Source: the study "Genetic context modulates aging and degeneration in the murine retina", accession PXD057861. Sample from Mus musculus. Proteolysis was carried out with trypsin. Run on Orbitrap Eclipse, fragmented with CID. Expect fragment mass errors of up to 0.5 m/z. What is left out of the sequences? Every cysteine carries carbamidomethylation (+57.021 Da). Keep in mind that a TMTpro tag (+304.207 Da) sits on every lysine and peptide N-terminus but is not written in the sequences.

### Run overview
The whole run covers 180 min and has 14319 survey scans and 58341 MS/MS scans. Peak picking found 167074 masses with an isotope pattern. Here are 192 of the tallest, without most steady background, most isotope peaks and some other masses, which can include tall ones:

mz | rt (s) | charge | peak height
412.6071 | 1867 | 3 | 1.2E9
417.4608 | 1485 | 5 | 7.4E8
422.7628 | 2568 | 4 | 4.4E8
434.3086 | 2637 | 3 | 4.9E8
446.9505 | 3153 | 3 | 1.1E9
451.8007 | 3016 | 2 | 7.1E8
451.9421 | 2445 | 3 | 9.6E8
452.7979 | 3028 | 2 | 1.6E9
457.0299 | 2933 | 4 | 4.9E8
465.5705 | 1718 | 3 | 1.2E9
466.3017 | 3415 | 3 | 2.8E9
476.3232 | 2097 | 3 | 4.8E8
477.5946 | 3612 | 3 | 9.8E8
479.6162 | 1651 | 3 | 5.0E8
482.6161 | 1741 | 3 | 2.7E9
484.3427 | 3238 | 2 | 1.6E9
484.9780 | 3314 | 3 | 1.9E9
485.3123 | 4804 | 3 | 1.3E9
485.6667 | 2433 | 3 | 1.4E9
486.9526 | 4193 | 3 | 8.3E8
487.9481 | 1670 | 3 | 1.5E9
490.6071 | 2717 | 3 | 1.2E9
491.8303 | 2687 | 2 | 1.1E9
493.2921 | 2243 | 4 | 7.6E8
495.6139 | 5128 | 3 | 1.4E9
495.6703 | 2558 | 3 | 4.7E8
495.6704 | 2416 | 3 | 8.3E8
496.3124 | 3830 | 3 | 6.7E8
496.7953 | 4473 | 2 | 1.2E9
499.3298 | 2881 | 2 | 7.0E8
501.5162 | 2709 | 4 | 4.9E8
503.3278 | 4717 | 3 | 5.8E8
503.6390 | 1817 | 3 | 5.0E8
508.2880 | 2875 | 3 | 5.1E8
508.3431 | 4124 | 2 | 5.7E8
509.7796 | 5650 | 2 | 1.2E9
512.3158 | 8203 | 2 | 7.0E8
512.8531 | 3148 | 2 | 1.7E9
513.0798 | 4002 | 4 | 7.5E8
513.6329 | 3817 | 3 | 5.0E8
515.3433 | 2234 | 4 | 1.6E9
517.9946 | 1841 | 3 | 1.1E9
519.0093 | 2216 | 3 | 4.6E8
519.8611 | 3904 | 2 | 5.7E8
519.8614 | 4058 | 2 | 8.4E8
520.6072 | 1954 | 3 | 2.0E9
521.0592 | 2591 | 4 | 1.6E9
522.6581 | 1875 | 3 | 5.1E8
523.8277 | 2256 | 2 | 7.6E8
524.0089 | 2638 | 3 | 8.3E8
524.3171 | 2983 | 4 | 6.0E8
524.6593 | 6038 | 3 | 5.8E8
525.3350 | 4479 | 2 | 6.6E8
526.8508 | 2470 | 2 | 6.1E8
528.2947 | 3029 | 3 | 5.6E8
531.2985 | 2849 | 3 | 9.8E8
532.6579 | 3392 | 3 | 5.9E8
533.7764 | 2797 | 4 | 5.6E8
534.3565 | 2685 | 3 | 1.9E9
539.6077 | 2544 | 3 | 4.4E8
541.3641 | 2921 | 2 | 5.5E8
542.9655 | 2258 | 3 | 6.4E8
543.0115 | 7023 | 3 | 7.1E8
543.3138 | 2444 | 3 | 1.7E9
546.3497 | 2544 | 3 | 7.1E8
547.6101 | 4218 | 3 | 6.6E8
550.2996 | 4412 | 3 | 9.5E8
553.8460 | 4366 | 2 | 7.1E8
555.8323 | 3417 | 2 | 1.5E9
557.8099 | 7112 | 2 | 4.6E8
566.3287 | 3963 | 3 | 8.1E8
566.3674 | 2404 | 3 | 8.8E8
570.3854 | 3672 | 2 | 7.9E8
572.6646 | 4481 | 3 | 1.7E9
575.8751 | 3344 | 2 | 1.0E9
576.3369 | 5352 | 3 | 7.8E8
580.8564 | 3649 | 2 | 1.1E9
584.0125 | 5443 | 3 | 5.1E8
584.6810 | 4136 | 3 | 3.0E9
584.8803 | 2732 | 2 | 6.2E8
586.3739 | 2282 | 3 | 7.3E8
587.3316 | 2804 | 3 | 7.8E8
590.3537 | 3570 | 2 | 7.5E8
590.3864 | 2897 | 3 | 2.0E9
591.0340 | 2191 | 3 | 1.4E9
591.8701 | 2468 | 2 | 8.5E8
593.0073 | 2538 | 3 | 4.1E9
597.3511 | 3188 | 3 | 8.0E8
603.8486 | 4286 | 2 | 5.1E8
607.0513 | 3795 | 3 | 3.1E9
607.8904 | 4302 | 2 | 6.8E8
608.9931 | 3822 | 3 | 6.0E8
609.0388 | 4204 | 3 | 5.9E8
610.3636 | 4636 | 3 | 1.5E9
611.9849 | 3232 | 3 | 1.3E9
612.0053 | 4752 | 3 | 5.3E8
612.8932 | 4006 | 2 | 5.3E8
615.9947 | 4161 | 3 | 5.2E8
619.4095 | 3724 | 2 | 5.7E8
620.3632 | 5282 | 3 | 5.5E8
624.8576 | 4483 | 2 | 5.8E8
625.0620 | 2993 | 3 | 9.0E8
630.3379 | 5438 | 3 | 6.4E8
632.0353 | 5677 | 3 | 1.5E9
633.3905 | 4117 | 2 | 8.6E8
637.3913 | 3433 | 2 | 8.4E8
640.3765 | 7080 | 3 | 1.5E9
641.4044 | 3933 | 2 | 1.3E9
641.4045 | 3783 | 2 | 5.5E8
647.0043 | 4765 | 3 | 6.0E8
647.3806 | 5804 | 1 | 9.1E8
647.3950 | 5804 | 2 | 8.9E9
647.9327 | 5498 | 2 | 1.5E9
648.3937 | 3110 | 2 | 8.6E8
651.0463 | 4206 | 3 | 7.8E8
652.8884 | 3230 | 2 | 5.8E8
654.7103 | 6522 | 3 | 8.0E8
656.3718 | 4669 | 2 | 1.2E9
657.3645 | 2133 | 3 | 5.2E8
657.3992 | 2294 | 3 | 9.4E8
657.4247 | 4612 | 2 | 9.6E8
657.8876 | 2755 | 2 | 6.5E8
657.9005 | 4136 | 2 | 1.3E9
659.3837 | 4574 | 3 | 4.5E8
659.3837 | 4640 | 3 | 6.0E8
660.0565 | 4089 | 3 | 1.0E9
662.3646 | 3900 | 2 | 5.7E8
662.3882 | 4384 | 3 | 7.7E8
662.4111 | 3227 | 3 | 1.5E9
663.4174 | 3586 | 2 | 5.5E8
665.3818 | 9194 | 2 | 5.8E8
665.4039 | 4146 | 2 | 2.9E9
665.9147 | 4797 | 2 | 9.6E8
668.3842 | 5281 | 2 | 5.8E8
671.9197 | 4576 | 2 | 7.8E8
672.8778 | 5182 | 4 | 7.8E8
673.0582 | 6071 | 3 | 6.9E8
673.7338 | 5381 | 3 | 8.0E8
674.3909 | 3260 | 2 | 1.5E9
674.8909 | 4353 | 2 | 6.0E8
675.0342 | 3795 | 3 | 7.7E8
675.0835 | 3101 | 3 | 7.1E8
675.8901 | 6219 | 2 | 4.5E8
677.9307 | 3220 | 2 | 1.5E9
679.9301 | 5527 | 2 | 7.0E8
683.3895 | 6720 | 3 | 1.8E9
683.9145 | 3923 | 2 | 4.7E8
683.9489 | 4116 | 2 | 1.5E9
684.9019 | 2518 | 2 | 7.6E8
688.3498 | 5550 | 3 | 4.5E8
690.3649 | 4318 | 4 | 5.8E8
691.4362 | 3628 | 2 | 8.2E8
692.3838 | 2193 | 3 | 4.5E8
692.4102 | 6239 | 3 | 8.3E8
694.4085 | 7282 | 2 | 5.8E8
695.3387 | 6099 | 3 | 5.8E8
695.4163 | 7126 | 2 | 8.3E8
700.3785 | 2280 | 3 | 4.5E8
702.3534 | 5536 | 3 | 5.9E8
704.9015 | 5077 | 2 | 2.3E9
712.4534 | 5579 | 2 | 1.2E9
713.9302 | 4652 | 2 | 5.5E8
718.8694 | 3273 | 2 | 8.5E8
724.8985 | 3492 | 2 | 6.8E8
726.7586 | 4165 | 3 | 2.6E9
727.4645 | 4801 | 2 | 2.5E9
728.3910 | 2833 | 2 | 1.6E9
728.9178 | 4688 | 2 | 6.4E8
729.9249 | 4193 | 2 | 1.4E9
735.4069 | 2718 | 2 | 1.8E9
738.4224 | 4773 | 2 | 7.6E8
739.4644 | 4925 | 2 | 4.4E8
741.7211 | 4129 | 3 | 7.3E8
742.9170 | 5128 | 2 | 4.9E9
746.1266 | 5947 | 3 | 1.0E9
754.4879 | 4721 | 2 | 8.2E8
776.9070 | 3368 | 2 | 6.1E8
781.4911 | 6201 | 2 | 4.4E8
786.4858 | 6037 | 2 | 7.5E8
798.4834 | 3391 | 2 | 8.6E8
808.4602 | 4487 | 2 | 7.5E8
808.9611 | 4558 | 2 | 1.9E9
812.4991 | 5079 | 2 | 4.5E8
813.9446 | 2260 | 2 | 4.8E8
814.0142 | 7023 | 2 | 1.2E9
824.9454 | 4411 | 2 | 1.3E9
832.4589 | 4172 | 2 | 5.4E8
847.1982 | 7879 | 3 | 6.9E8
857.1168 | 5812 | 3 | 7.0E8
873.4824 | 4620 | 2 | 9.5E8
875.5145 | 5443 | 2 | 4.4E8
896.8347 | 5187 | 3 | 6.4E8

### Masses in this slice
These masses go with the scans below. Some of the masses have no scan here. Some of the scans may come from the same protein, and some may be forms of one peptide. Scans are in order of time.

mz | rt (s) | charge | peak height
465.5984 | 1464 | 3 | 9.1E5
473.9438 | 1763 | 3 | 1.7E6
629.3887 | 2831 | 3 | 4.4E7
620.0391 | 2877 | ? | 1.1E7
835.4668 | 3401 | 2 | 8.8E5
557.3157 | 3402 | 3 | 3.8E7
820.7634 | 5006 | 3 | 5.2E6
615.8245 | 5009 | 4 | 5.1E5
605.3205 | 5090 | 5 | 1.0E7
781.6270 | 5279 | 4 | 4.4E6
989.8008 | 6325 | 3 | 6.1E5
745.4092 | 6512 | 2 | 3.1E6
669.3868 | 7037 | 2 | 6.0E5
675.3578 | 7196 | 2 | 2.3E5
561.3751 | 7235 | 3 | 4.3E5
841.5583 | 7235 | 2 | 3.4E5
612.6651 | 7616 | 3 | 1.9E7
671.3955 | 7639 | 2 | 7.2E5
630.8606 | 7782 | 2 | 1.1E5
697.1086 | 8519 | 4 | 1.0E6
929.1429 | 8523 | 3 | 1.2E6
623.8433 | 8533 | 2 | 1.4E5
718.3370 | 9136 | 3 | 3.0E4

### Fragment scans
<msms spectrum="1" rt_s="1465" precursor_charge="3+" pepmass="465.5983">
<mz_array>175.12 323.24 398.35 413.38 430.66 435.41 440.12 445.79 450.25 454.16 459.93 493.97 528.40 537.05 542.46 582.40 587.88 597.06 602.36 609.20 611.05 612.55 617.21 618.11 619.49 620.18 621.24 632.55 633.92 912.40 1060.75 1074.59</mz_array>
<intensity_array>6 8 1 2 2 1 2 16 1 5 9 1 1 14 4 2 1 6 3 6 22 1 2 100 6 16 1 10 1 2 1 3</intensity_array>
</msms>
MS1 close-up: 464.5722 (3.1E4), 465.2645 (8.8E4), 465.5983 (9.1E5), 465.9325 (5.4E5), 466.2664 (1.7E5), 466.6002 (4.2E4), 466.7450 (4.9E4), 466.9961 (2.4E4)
Best hit: no confident match

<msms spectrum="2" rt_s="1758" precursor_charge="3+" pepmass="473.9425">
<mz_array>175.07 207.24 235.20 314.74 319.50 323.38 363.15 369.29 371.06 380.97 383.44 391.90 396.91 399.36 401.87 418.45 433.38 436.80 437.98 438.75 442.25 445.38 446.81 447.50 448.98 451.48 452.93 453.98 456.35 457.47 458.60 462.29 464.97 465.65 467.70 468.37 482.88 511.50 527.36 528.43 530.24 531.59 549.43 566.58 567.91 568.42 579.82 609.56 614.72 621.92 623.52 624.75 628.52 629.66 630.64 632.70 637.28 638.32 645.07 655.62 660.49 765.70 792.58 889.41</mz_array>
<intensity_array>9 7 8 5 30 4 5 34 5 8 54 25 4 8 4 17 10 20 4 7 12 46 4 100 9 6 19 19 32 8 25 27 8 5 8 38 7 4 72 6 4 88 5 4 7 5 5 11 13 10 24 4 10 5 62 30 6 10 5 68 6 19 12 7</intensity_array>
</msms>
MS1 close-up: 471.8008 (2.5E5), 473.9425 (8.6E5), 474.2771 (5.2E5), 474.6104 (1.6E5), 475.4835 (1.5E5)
Best hit: LIPHQAGSHR
How sure: firm
Peak assignments: y6-H2O^2+ = 319.50 | b4^2+ = 383.44 | y7^2+ = 396.91 | y3 = 399.36 | b1 = 418.45 | y8^2+ = 445.38 | b5^2+ = 447.50 | y4 = 456.35 | y4 isotope = 457.47 | parent-H2O^3+ = 468.37 | b6^2+ = 482.88 | b7^2+ = 511.50 | y5 = 527.36 | y5 isotope = 528.43 | b2 = 531.59 | b9-H2O^2+ = 614.72 | b9^2+ = 623.52 | b3 = 628.52 | b3 isotope = 629.66 | y6 = 655.62 | b4 = 765.70 | y7 = 792.58

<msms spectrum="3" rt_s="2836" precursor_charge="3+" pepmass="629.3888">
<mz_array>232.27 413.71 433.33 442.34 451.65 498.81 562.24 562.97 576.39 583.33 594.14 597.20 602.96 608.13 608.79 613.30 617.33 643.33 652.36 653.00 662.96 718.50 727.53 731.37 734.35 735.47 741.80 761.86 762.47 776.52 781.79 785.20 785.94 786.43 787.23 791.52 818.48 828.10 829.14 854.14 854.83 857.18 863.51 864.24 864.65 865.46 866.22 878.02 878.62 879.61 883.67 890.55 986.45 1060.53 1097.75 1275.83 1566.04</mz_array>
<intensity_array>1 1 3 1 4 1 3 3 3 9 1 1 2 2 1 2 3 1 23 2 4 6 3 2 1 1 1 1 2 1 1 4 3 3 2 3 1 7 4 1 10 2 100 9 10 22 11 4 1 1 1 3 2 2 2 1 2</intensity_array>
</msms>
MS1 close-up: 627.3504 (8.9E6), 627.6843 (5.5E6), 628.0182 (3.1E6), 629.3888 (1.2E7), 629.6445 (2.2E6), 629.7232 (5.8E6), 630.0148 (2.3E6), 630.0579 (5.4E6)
Best hit: QEAEQLKK
How sure: good
Peak assignments: b2 = 562.24 | y4^2+ = 562.97 | y6^2+ = 662.96 | y7^2+ = 727.53 | b4 = 762.47 | y2-H2O = 865.46 | b5 = 890.55

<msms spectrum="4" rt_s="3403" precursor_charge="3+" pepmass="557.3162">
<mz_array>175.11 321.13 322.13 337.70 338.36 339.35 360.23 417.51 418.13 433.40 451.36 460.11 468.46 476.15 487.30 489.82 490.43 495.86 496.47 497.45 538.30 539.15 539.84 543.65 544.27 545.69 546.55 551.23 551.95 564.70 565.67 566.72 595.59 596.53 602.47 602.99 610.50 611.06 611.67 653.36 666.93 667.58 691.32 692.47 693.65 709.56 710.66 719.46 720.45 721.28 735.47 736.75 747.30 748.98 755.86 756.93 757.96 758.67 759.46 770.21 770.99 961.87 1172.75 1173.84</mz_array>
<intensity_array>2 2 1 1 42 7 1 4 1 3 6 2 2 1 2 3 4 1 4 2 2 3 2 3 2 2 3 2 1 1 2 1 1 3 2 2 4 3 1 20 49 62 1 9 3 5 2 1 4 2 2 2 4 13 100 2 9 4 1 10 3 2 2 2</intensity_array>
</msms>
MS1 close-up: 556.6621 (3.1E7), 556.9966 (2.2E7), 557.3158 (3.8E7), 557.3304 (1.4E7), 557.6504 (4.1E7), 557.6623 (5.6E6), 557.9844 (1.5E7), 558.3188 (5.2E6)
Best hit: QYLLRPQEYR
How sure: firm
Peak assignments: y2 = 338.36 | b1 = 433.40 | b2 = 596.53 | y9-H2O^2+ = 610.50 | b8^2+ = 666.93 | y5 = 692.47 | y5 isotope = 693.65 | b3 = 709.56 | b3 isotope = 710.66

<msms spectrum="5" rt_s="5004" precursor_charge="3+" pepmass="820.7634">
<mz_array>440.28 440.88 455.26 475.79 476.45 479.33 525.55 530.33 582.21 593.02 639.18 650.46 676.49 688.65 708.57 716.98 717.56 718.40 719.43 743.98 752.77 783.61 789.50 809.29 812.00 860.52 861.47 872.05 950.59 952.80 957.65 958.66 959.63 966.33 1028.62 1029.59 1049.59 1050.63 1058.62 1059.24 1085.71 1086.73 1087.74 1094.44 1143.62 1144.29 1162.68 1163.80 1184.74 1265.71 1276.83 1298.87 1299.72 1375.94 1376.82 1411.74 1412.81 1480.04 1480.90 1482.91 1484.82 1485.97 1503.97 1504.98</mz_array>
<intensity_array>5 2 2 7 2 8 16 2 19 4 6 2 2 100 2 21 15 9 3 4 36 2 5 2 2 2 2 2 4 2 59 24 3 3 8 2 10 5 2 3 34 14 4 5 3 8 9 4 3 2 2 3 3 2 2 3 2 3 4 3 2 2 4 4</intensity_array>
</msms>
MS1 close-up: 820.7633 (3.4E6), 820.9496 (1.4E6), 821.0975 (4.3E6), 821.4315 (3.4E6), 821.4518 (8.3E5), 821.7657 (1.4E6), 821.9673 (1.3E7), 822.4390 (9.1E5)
Best hit: SNCNVAVINVGAPAAGMNAAVR
How sure: firm
Peak assignments: y10^2+ = 479.33 | b7^2+ = 525.55 | b8^2+ = 582.21 | y13^2+ = 593.02 | b10^2+ = 688.65 | b11^2+ = 716.98 | b12^2+ = 752.77 | y8 = 789.50 | y9 = 860.52 | b15^2+ = 872.05 | b6 = 950.59 | y10 = 957.65 | y10 isotope = 958.66 | y11 = 1028.62 | y11 isotope = 1029.59 | b7 = 1049.59 | b7 isotope = 1050.63 | b19^2+ = 1058.62 | y12 = 1085.71 | y12 isotope = 1086.73 | b21^2+ = 1143.62 | b8 = 1162.68 | b8 isotope = 1163.80 | y13 = 1184.74 | y14 = 1298.87 | b10 = 1375.94 | b10 isotope = 1376.82 | y15 = 1411.74 | y15 isotope = 1412.81 | b12 = 1503.97 | b12 isotope = 1504.98

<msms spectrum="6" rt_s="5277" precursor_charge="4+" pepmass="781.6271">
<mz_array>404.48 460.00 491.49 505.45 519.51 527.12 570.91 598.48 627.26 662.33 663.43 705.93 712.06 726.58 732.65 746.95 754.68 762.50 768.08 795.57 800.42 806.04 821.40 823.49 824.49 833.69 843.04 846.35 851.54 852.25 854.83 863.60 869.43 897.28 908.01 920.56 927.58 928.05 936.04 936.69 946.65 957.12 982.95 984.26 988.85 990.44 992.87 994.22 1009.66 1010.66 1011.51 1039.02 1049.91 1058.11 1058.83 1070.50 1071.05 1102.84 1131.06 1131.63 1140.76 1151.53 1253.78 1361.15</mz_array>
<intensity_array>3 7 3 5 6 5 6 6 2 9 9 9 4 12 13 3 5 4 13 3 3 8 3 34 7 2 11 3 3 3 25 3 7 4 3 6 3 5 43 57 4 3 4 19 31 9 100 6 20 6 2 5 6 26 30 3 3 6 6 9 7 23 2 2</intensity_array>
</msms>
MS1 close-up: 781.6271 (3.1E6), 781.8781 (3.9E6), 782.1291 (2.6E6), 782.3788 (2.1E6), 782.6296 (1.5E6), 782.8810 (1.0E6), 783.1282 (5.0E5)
Best hit: VDSGCWMLYERPNYQGHQYFLR
How sure: firm
Peak assignments: b1 = 404.48 | a2 = 491.49 | b2 = 519.51 | y4 = 598.48 | y15^3+ = 662.33 | y16^3+ = 705.93 | y11^2+ = 712.06 | y5 = 726.58 | y17^3+ = 768.08 | b5 = 823.49 | b5 isotope = 824.49 | b11^2+ = 851.54 | y13^2+ = 854.83 | y6 = 863.60 | y7 = 920.56 | y14^2+ = 936.04 | b13^2+ = 957.12 | y15^2+ = 992.87 | b6 = 1009.66 | b6 isotope = 1010.66 | y16^2+ = 1058.11 | b15^2+ = 1102.84 | b7 = 1140.76 | y17^2+ = 1151.53 | b8 = 1253.78

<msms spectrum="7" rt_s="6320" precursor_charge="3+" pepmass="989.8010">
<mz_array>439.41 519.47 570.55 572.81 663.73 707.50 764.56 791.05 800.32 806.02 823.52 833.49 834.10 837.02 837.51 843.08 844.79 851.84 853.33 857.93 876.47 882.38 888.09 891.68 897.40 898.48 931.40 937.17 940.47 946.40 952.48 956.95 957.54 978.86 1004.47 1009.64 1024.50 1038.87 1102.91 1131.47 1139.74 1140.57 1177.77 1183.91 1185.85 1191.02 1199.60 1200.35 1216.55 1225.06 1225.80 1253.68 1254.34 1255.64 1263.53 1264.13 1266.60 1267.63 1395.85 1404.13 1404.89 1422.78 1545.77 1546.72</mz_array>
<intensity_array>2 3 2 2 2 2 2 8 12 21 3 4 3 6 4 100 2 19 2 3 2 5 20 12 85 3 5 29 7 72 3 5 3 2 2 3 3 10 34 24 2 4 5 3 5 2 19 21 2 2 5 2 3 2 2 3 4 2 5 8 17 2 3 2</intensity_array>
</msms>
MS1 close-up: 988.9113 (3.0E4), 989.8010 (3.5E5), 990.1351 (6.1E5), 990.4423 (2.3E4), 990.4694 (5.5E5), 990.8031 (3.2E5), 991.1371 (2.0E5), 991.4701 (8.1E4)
Relative to scan 6, the neutral mass is about 156.10 Da lighter. Recurring here: that scan's b2, b5, b6, b7, b8, b11^2+, b13^2+ and b15^2+. Shifted by that mass, divided by the ion's charge: that scan's y14^2+ to 857.93 (y13^2+ here).
Best hit: VDSGCWMLYERPNYQGHQYFL
How sure: firm
Peak assignments: b2 = 519.47 | b17^3+ = 800.32 | b5 = 823.52 | b18^3+ or b11-NH3^2+ = 843.08 | b11^2+ = 851.84 | y13^2+ = 857.93 | b19^3+ = 897.40 | b20^3+ = 946.40 | b13^2+ = 956.95 | b6 = 1009.64 | b14^2+ = 1038.87 | b15^2+ = 1102.91 | b16^2+ = 1131.47 | b7 = 1140.57 | b17^2+ = 1199.60 | y19^2+ = 1225.06 | b8 = 1253.68 | b18^2+ = 1263.53 | y10 = 1266.60 | y10 isotope = 1267.63 | y11 = 1422.78 | b10 = 1545.77 | b10 isotope = 1546.72

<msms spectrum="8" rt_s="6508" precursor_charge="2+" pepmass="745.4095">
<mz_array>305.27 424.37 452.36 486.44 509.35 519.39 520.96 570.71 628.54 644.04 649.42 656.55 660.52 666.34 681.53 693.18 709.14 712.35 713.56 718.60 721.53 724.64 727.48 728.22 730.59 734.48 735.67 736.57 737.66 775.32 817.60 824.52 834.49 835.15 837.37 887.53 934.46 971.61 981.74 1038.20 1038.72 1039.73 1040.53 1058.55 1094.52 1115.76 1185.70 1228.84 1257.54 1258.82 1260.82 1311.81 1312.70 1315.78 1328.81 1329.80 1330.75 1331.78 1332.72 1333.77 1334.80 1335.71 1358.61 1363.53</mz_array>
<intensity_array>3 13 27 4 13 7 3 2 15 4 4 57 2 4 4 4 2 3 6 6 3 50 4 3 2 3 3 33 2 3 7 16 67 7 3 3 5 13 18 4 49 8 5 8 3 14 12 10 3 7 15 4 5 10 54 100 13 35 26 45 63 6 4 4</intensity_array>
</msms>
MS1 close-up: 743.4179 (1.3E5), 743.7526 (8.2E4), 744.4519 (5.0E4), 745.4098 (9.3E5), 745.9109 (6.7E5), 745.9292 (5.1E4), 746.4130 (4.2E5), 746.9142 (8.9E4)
Best hit: FGFPAFSGISR
How sure: firm
Peak assignments: a1 = 424.37 | b1 = 452.36 | b2 = 509.35 | y5 = 519.39 | a3 = 628.54 | y6-NH3 = 649.42 | b3 = 656.55 | y6 = 666.34 | parent-H2O^2+ = 736.57 | y8-NH3 = 817.60 | b5 = 824.52 | y8 = 834.49 | b6 = 971.61 | y9 = 981.74 | y10 = 1038.72 | y10 isotope = 1039.73 | b7 = 1058.55 | b8 = 1115.76 | b9 = 1228.84 | b10 = 1315.78

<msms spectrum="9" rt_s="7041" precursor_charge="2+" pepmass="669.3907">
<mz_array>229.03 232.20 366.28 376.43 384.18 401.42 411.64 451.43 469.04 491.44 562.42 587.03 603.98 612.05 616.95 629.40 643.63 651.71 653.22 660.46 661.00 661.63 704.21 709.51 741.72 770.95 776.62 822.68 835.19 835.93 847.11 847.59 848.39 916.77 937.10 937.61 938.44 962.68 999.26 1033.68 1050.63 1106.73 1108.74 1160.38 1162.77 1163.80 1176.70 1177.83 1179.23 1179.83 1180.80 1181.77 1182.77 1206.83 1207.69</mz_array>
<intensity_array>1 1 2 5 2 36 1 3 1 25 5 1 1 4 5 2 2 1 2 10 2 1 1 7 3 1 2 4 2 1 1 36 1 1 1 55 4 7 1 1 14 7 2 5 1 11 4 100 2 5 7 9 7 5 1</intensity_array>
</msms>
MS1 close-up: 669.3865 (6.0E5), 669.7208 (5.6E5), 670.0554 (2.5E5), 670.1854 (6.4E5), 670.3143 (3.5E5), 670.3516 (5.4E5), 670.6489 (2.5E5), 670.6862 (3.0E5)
Best hit: ADAFLDLIR
How sure: firm
Peak assignments: b1 = 376.43 | y3 = 401.42 | b2 = 491.44 | b3 = 562.42 | y5 = 629.40 | parent-H2O^2+ = 660.46 | b4 = 709.51 | b5 = 822.68 | y7 = 847.59 | b6 = 937.61 | b6 isotope = 938.44 | y8 = 962.68 | b7 = 1050.63 | b8 = 1163.80

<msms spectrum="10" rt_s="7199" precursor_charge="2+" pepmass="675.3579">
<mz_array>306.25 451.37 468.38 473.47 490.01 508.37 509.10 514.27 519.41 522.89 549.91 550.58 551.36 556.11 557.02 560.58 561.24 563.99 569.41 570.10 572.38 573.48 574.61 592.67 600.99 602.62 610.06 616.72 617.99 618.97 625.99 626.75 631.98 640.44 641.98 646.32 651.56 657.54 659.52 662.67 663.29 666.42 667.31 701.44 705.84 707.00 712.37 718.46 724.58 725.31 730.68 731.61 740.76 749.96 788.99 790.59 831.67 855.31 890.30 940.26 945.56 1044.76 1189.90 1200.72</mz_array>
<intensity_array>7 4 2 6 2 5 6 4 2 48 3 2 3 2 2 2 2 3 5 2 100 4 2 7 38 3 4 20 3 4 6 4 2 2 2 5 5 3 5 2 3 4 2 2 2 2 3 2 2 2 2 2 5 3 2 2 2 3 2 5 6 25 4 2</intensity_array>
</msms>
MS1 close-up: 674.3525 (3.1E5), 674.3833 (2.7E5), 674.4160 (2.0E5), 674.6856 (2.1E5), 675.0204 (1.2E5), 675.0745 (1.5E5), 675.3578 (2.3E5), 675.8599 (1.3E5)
Best hit: YSYLNVVGM
How sure: good
Peak assignments: y3 = 306.25 | b1 = 468.38 | y5 = 519.41 | b4 = 831.67 | b5 = 945.56 | b6 = 1044.76 | b8 = 1200.72

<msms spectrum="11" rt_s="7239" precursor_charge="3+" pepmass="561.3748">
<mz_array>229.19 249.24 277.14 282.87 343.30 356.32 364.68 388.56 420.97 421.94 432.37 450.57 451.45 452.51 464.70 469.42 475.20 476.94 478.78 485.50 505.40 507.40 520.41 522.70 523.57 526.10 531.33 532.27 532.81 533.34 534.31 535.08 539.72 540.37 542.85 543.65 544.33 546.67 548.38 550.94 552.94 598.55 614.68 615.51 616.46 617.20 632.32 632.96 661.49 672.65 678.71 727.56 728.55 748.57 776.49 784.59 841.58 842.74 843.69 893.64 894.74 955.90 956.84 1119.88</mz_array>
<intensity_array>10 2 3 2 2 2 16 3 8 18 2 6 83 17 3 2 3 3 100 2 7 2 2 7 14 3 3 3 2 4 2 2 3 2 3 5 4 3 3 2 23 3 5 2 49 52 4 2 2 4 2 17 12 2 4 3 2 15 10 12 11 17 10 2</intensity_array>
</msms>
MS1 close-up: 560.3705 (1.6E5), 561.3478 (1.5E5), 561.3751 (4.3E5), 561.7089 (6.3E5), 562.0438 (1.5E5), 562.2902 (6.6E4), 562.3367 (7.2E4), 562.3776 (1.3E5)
Best hit: LITPIIYIK
How sure: firm
Peak assignments: y2^2+ = 282.87 | y3^2+ = 364.68 | y4^2+ = 420.97 | b5^2+ = 421.94 | y1 = 451.45 | y1 isotope = 452.51 | b6^2+ = 478.78 | y6^2+ = 526.10 | b8^2+ = 616.46 | y8^2+ = 632.96 | y3 = 727.56 | b5 = 842.74 | b5 isotope = 843.69 | b6 = 955.90 | b6 isotope = 956.84

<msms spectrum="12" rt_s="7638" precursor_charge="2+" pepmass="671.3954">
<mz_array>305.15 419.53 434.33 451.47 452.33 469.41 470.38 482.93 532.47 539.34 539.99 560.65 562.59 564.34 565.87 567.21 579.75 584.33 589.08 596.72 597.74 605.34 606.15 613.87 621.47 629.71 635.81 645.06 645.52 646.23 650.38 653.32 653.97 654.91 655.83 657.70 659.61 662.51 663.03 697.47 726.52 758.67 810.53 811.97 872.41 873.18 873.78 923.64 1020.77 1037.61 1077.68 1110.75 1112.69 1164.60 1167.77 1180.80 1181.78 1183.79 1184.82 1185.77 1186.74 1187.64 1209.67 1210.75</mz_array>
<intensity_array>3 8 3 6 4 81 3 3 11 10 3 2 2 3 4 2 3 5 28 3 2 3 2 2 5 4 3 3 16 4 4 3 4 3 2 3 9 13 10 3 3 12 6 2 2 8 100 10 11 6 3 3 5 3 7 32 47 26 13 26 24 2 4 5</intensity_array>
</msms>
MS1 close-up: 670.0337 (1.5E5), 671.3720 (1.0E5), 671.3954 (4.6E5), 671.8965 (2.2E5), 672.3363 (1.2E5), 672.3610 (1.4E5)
Best hit: NLLIDFFR
How sure: firm
Peak assignments: y3 = 469.41 | y3 isotope = 470.38 | b2 = 532.47 | y4 = 584.33 | b3 = 645.52 | parent-H2O^2+ = 662.51 | y5 = 697.47 | b4 = 758.67 | y6 = 810.53 | b5 = 873.78 | y7 = 923.64 | b6 = 1020.77 | b7 = 1167.77

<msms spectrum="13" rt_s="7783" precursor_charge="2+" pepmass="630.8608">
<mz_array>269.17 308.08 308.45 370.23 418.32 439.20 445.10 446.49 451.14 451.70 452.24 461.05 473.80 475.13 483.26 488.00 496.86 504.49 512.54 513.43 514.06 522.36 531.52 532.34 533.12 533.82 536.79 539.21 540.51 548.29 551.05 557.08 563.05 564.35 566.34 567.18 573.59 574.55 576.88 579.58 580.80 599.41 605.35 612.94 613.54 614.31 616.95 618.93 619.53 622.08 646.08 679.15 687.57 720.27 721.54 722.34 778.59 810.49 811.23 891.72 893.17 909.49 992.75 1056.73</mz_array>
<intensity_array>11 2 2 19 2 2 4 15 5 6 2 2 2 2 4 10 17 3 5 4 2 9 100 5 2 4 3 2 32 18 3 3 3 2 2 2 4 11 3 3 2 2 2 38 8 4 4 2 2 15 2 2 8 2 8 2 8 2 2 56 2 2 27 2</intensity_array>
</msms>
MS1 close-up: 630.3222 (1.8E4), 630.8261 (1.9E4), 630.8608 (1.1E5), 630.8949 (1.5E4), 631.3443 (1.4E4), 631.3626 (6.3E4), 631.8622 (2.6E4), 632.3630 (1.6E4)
Best hit: LGVFGITSY
How sure: firm
Peak assignments: y2 = 269.17 | y3 = 370.23 | y5-H2O = 522.36 | y5 = 540.51 | b3 = 574.55 | parent-H2O^2+ = 622.08 | y6 = 687.57 | b4 = 721.54 | b5 = 778.59 | b6 = 891.72 | b7 = 992.75

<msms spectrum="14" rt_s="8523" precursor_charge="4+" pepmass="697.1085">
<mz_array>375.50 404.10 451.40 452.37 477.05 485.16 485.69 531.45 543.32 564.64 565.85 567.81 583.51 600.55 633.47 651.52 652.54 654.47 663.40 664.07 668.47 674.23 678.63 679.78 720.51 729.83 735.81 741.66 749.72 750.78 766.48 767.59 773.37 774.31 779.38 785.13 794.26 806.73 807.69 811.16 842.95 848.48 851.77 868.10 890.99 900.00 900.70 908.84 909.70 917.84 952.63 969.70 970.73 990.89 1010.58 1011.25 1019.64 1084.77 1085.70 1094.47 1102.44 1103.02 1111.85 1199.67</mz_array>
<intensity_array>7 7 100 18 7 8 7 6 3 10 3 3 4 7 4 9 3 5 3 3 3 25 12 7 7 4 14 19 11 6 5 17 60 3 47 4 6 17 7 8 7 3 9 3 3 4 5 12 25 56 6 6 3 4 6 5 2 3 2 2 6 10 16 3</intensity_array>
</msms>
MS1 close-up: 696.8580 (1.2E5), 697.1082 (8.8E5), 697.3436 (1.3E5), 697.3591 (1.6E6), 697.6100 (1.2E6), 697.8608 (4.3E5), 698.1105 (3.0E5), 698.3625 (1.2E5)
Best hit: LLFAGYDDFNCNVWDSLK
How sure: firm
Peak assignments: y1 = 451.40 | y1 isotope = 452.37 | b2 = 531.45 | y2 = 564.64 | y3 = 651.52 | y3 isotope = 652.54 | b9^2+ = 674.23 | b3 = 678.63 | y9^2+ = 720.51 | b4 = 749.72 | b4 isotope = 750.78 | y10^2+ = 794.26 | b5 = 806.73 | b5 isotope = 807.69 | b11^2+ = 811.16 | y11^2+ = 851.77 | b12^2+ = 868.10 | b13-H2O^2+ or y12^2+ = 908.84 | b13^2+ = 917.84 | y5 = 952.63 | b6 = 969.70 | b6 isotope = 970.73 | b7 = 1084.77 | b16^2+ = 1111.85 | b8 = 1199.67

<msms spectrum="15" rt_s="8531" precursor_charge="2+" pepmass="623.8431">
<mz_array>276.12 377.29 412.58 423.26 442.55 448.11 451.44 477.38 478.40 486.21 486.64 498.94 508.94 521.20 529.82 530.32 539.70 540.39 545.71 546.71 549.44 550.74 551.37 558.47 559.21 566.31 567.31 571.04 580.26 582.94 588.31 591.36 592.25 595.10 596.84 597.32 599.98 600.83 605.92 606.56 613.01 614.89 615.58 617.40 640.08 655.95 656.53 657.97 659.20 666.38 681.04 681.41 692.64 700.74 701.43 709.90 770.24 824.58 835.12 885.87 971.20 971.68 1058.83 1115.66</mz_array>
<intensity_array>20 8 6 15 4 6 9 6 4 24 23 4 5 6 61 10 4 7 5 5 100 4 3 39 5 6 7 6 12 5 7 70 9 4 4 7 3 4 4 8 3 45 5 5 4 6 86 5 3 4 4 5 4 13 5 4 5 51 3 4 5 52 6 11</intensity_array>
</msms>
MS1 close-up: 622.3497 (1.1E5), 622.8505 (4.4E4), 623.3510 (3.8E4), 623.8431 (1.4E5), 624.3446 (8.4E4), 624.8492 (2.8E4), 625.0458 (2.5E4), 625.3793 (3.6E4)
Compared with scan 8, the neutral mass is about 243.13 Da lighter. The peaks in common include that scan's b3, b5, b6 and b8. Shifted by that mass: scan 8's y5 to 276.12 (y3 here), y6 to 423.26 (y4 here), y8 to 591.36 (y6 here).
Best hit: FGFPAFSGI
How sure: firm
Peak assignments: y3 = 276.12 | y4 = 423.26 | y6 = 591.36 | y6 isotope = 592.25 | parent-H2O^2+ = 614.89 | b3 = 656.53 | b5 = 824.58 | b6 = 971.68 | b8 = 1115.66

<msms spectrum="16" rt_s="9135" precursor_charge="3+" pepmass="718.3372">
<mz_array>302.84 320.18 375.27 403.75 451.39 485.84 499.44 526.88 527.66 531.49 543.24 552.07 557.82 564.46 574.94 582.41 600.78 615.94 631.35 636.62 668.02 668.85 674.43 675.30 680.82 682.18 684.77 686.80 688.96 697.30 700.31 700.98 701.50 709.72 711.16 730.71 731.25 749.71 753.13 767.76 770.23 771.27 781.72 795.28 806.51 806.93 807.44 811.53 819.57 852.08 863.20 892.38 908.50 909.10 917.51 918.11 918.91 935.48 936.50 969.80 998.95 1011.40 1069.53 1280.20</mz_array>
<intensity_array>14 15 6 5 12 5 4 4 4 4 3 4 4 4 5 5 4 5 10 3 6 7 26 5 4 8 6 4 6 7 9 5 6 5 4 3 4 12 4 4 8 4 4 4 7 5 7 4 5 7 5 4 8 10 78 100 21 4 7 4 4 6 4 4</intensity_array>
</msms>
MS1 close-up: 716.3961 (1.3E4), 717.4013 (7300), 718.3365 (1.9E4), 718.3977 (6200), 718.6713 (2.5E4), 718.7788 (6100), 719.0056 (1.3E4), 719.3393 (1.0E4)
Against scan 14, the neutral mass is about 632.42 Da lighter. Shared peaks include that scan's b2, b4, b5, b6 and b13^2+. Moved by the same mass: scan 14's y5 to 320.18 (y2 here).
Best hit: LLFAGYDDFNCNVWD
How sure: good
Peak assignments: y2 = 320.18 | b2 = 531.49 | b4 = 749.71 | b5 = 806.51 | b13-H2O^2+ = 908.50 | b13^2+ = 917.51 | b6 = 969.80 | y8 = 1069.53

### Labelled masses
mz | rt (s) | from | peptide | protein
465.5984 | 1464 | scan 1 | no label | -
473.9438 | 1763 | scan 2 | LIPHQAGSHR | a variant or close relative of Crygc
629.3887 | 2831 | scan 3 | QEAEQLKK | Gnb3
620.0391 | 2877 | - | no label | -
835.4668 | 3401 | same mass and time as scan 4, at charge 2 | QYLLRPQEYR | Crygc
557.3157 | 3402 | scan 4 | QYLLRPQEYR | Crygc
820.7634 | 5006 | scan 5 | SNCNVAVINVGAPAAGMNAAVR | Pfkp
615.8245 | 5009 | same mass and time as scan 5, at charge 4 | SNCNVAVINVGAPAAGMNAAVR | Pfkp
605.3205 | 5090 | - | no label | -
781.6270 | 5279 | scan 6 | VDSGCWMLYERPNYQGHQYFLR | Crygc (or a close relative)
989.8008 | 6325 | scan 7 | VDSGCWMLYERPNYQGHQYFL | Crygc (or a close relative)
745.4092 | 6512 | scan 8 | FGFPAFSGISR | Blvra
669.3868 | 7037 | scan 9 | ADAFLDLIR | Slc1a3
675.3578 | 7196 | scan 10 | YSYLNVVGM | Pfkp
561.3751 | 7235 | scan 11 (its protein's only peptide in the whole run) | LITPIIYIK | Gsk3a (rests on one peptide)
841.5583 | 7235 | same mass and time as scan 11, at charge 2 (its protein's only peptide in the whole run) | LITPIIYIK | Gsk3a (rests on one peptide)
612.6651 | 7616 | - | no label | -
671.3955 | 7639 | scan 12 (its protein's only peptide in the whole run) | NLLIDFFR | Rpf2 (rests on one peptide)
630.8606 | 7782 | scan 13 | LGVFGITSY | Dpp9
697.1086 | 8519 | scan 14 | LLFAGYDDFNCNVWDSLK | Gnb3
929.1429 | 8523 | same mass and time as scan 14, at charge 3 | LLFAGYDDFNCNVWDSLK | Gnb3
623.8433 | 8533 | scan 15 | FGFPAFSGI | Blvra
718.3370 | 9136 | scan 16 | LLFAGYDDFNCNVWD | Gnb3

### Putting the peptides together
- Scans 2, 4, 6 and 7: 4 peptides of Gamma-crystallin C (Crygc, Q61597) or of its close relatives.
- Scans 3, 14 and 16: 3 peptides of Guanine nucleotide-binding protein G(I)/G(S)/G(T) subunit beta-3 (Gnb3, Q61011). These scans cover residues 9-16 and 284-301 of its 340 residues.
- Scans 5 and 10: 2 peptides of ATP-dependent 6-phosphofructokinase, platelet type (Pfkp, Q9WUA3). These scans cover residues 161-169 and 408-429 of its 784 residues.
- Scans 8 and 15: 2 peptides of Biliverdin reductase A (Blvra, Q9CY64). These scans cover residues 161-171 of its 295 residues.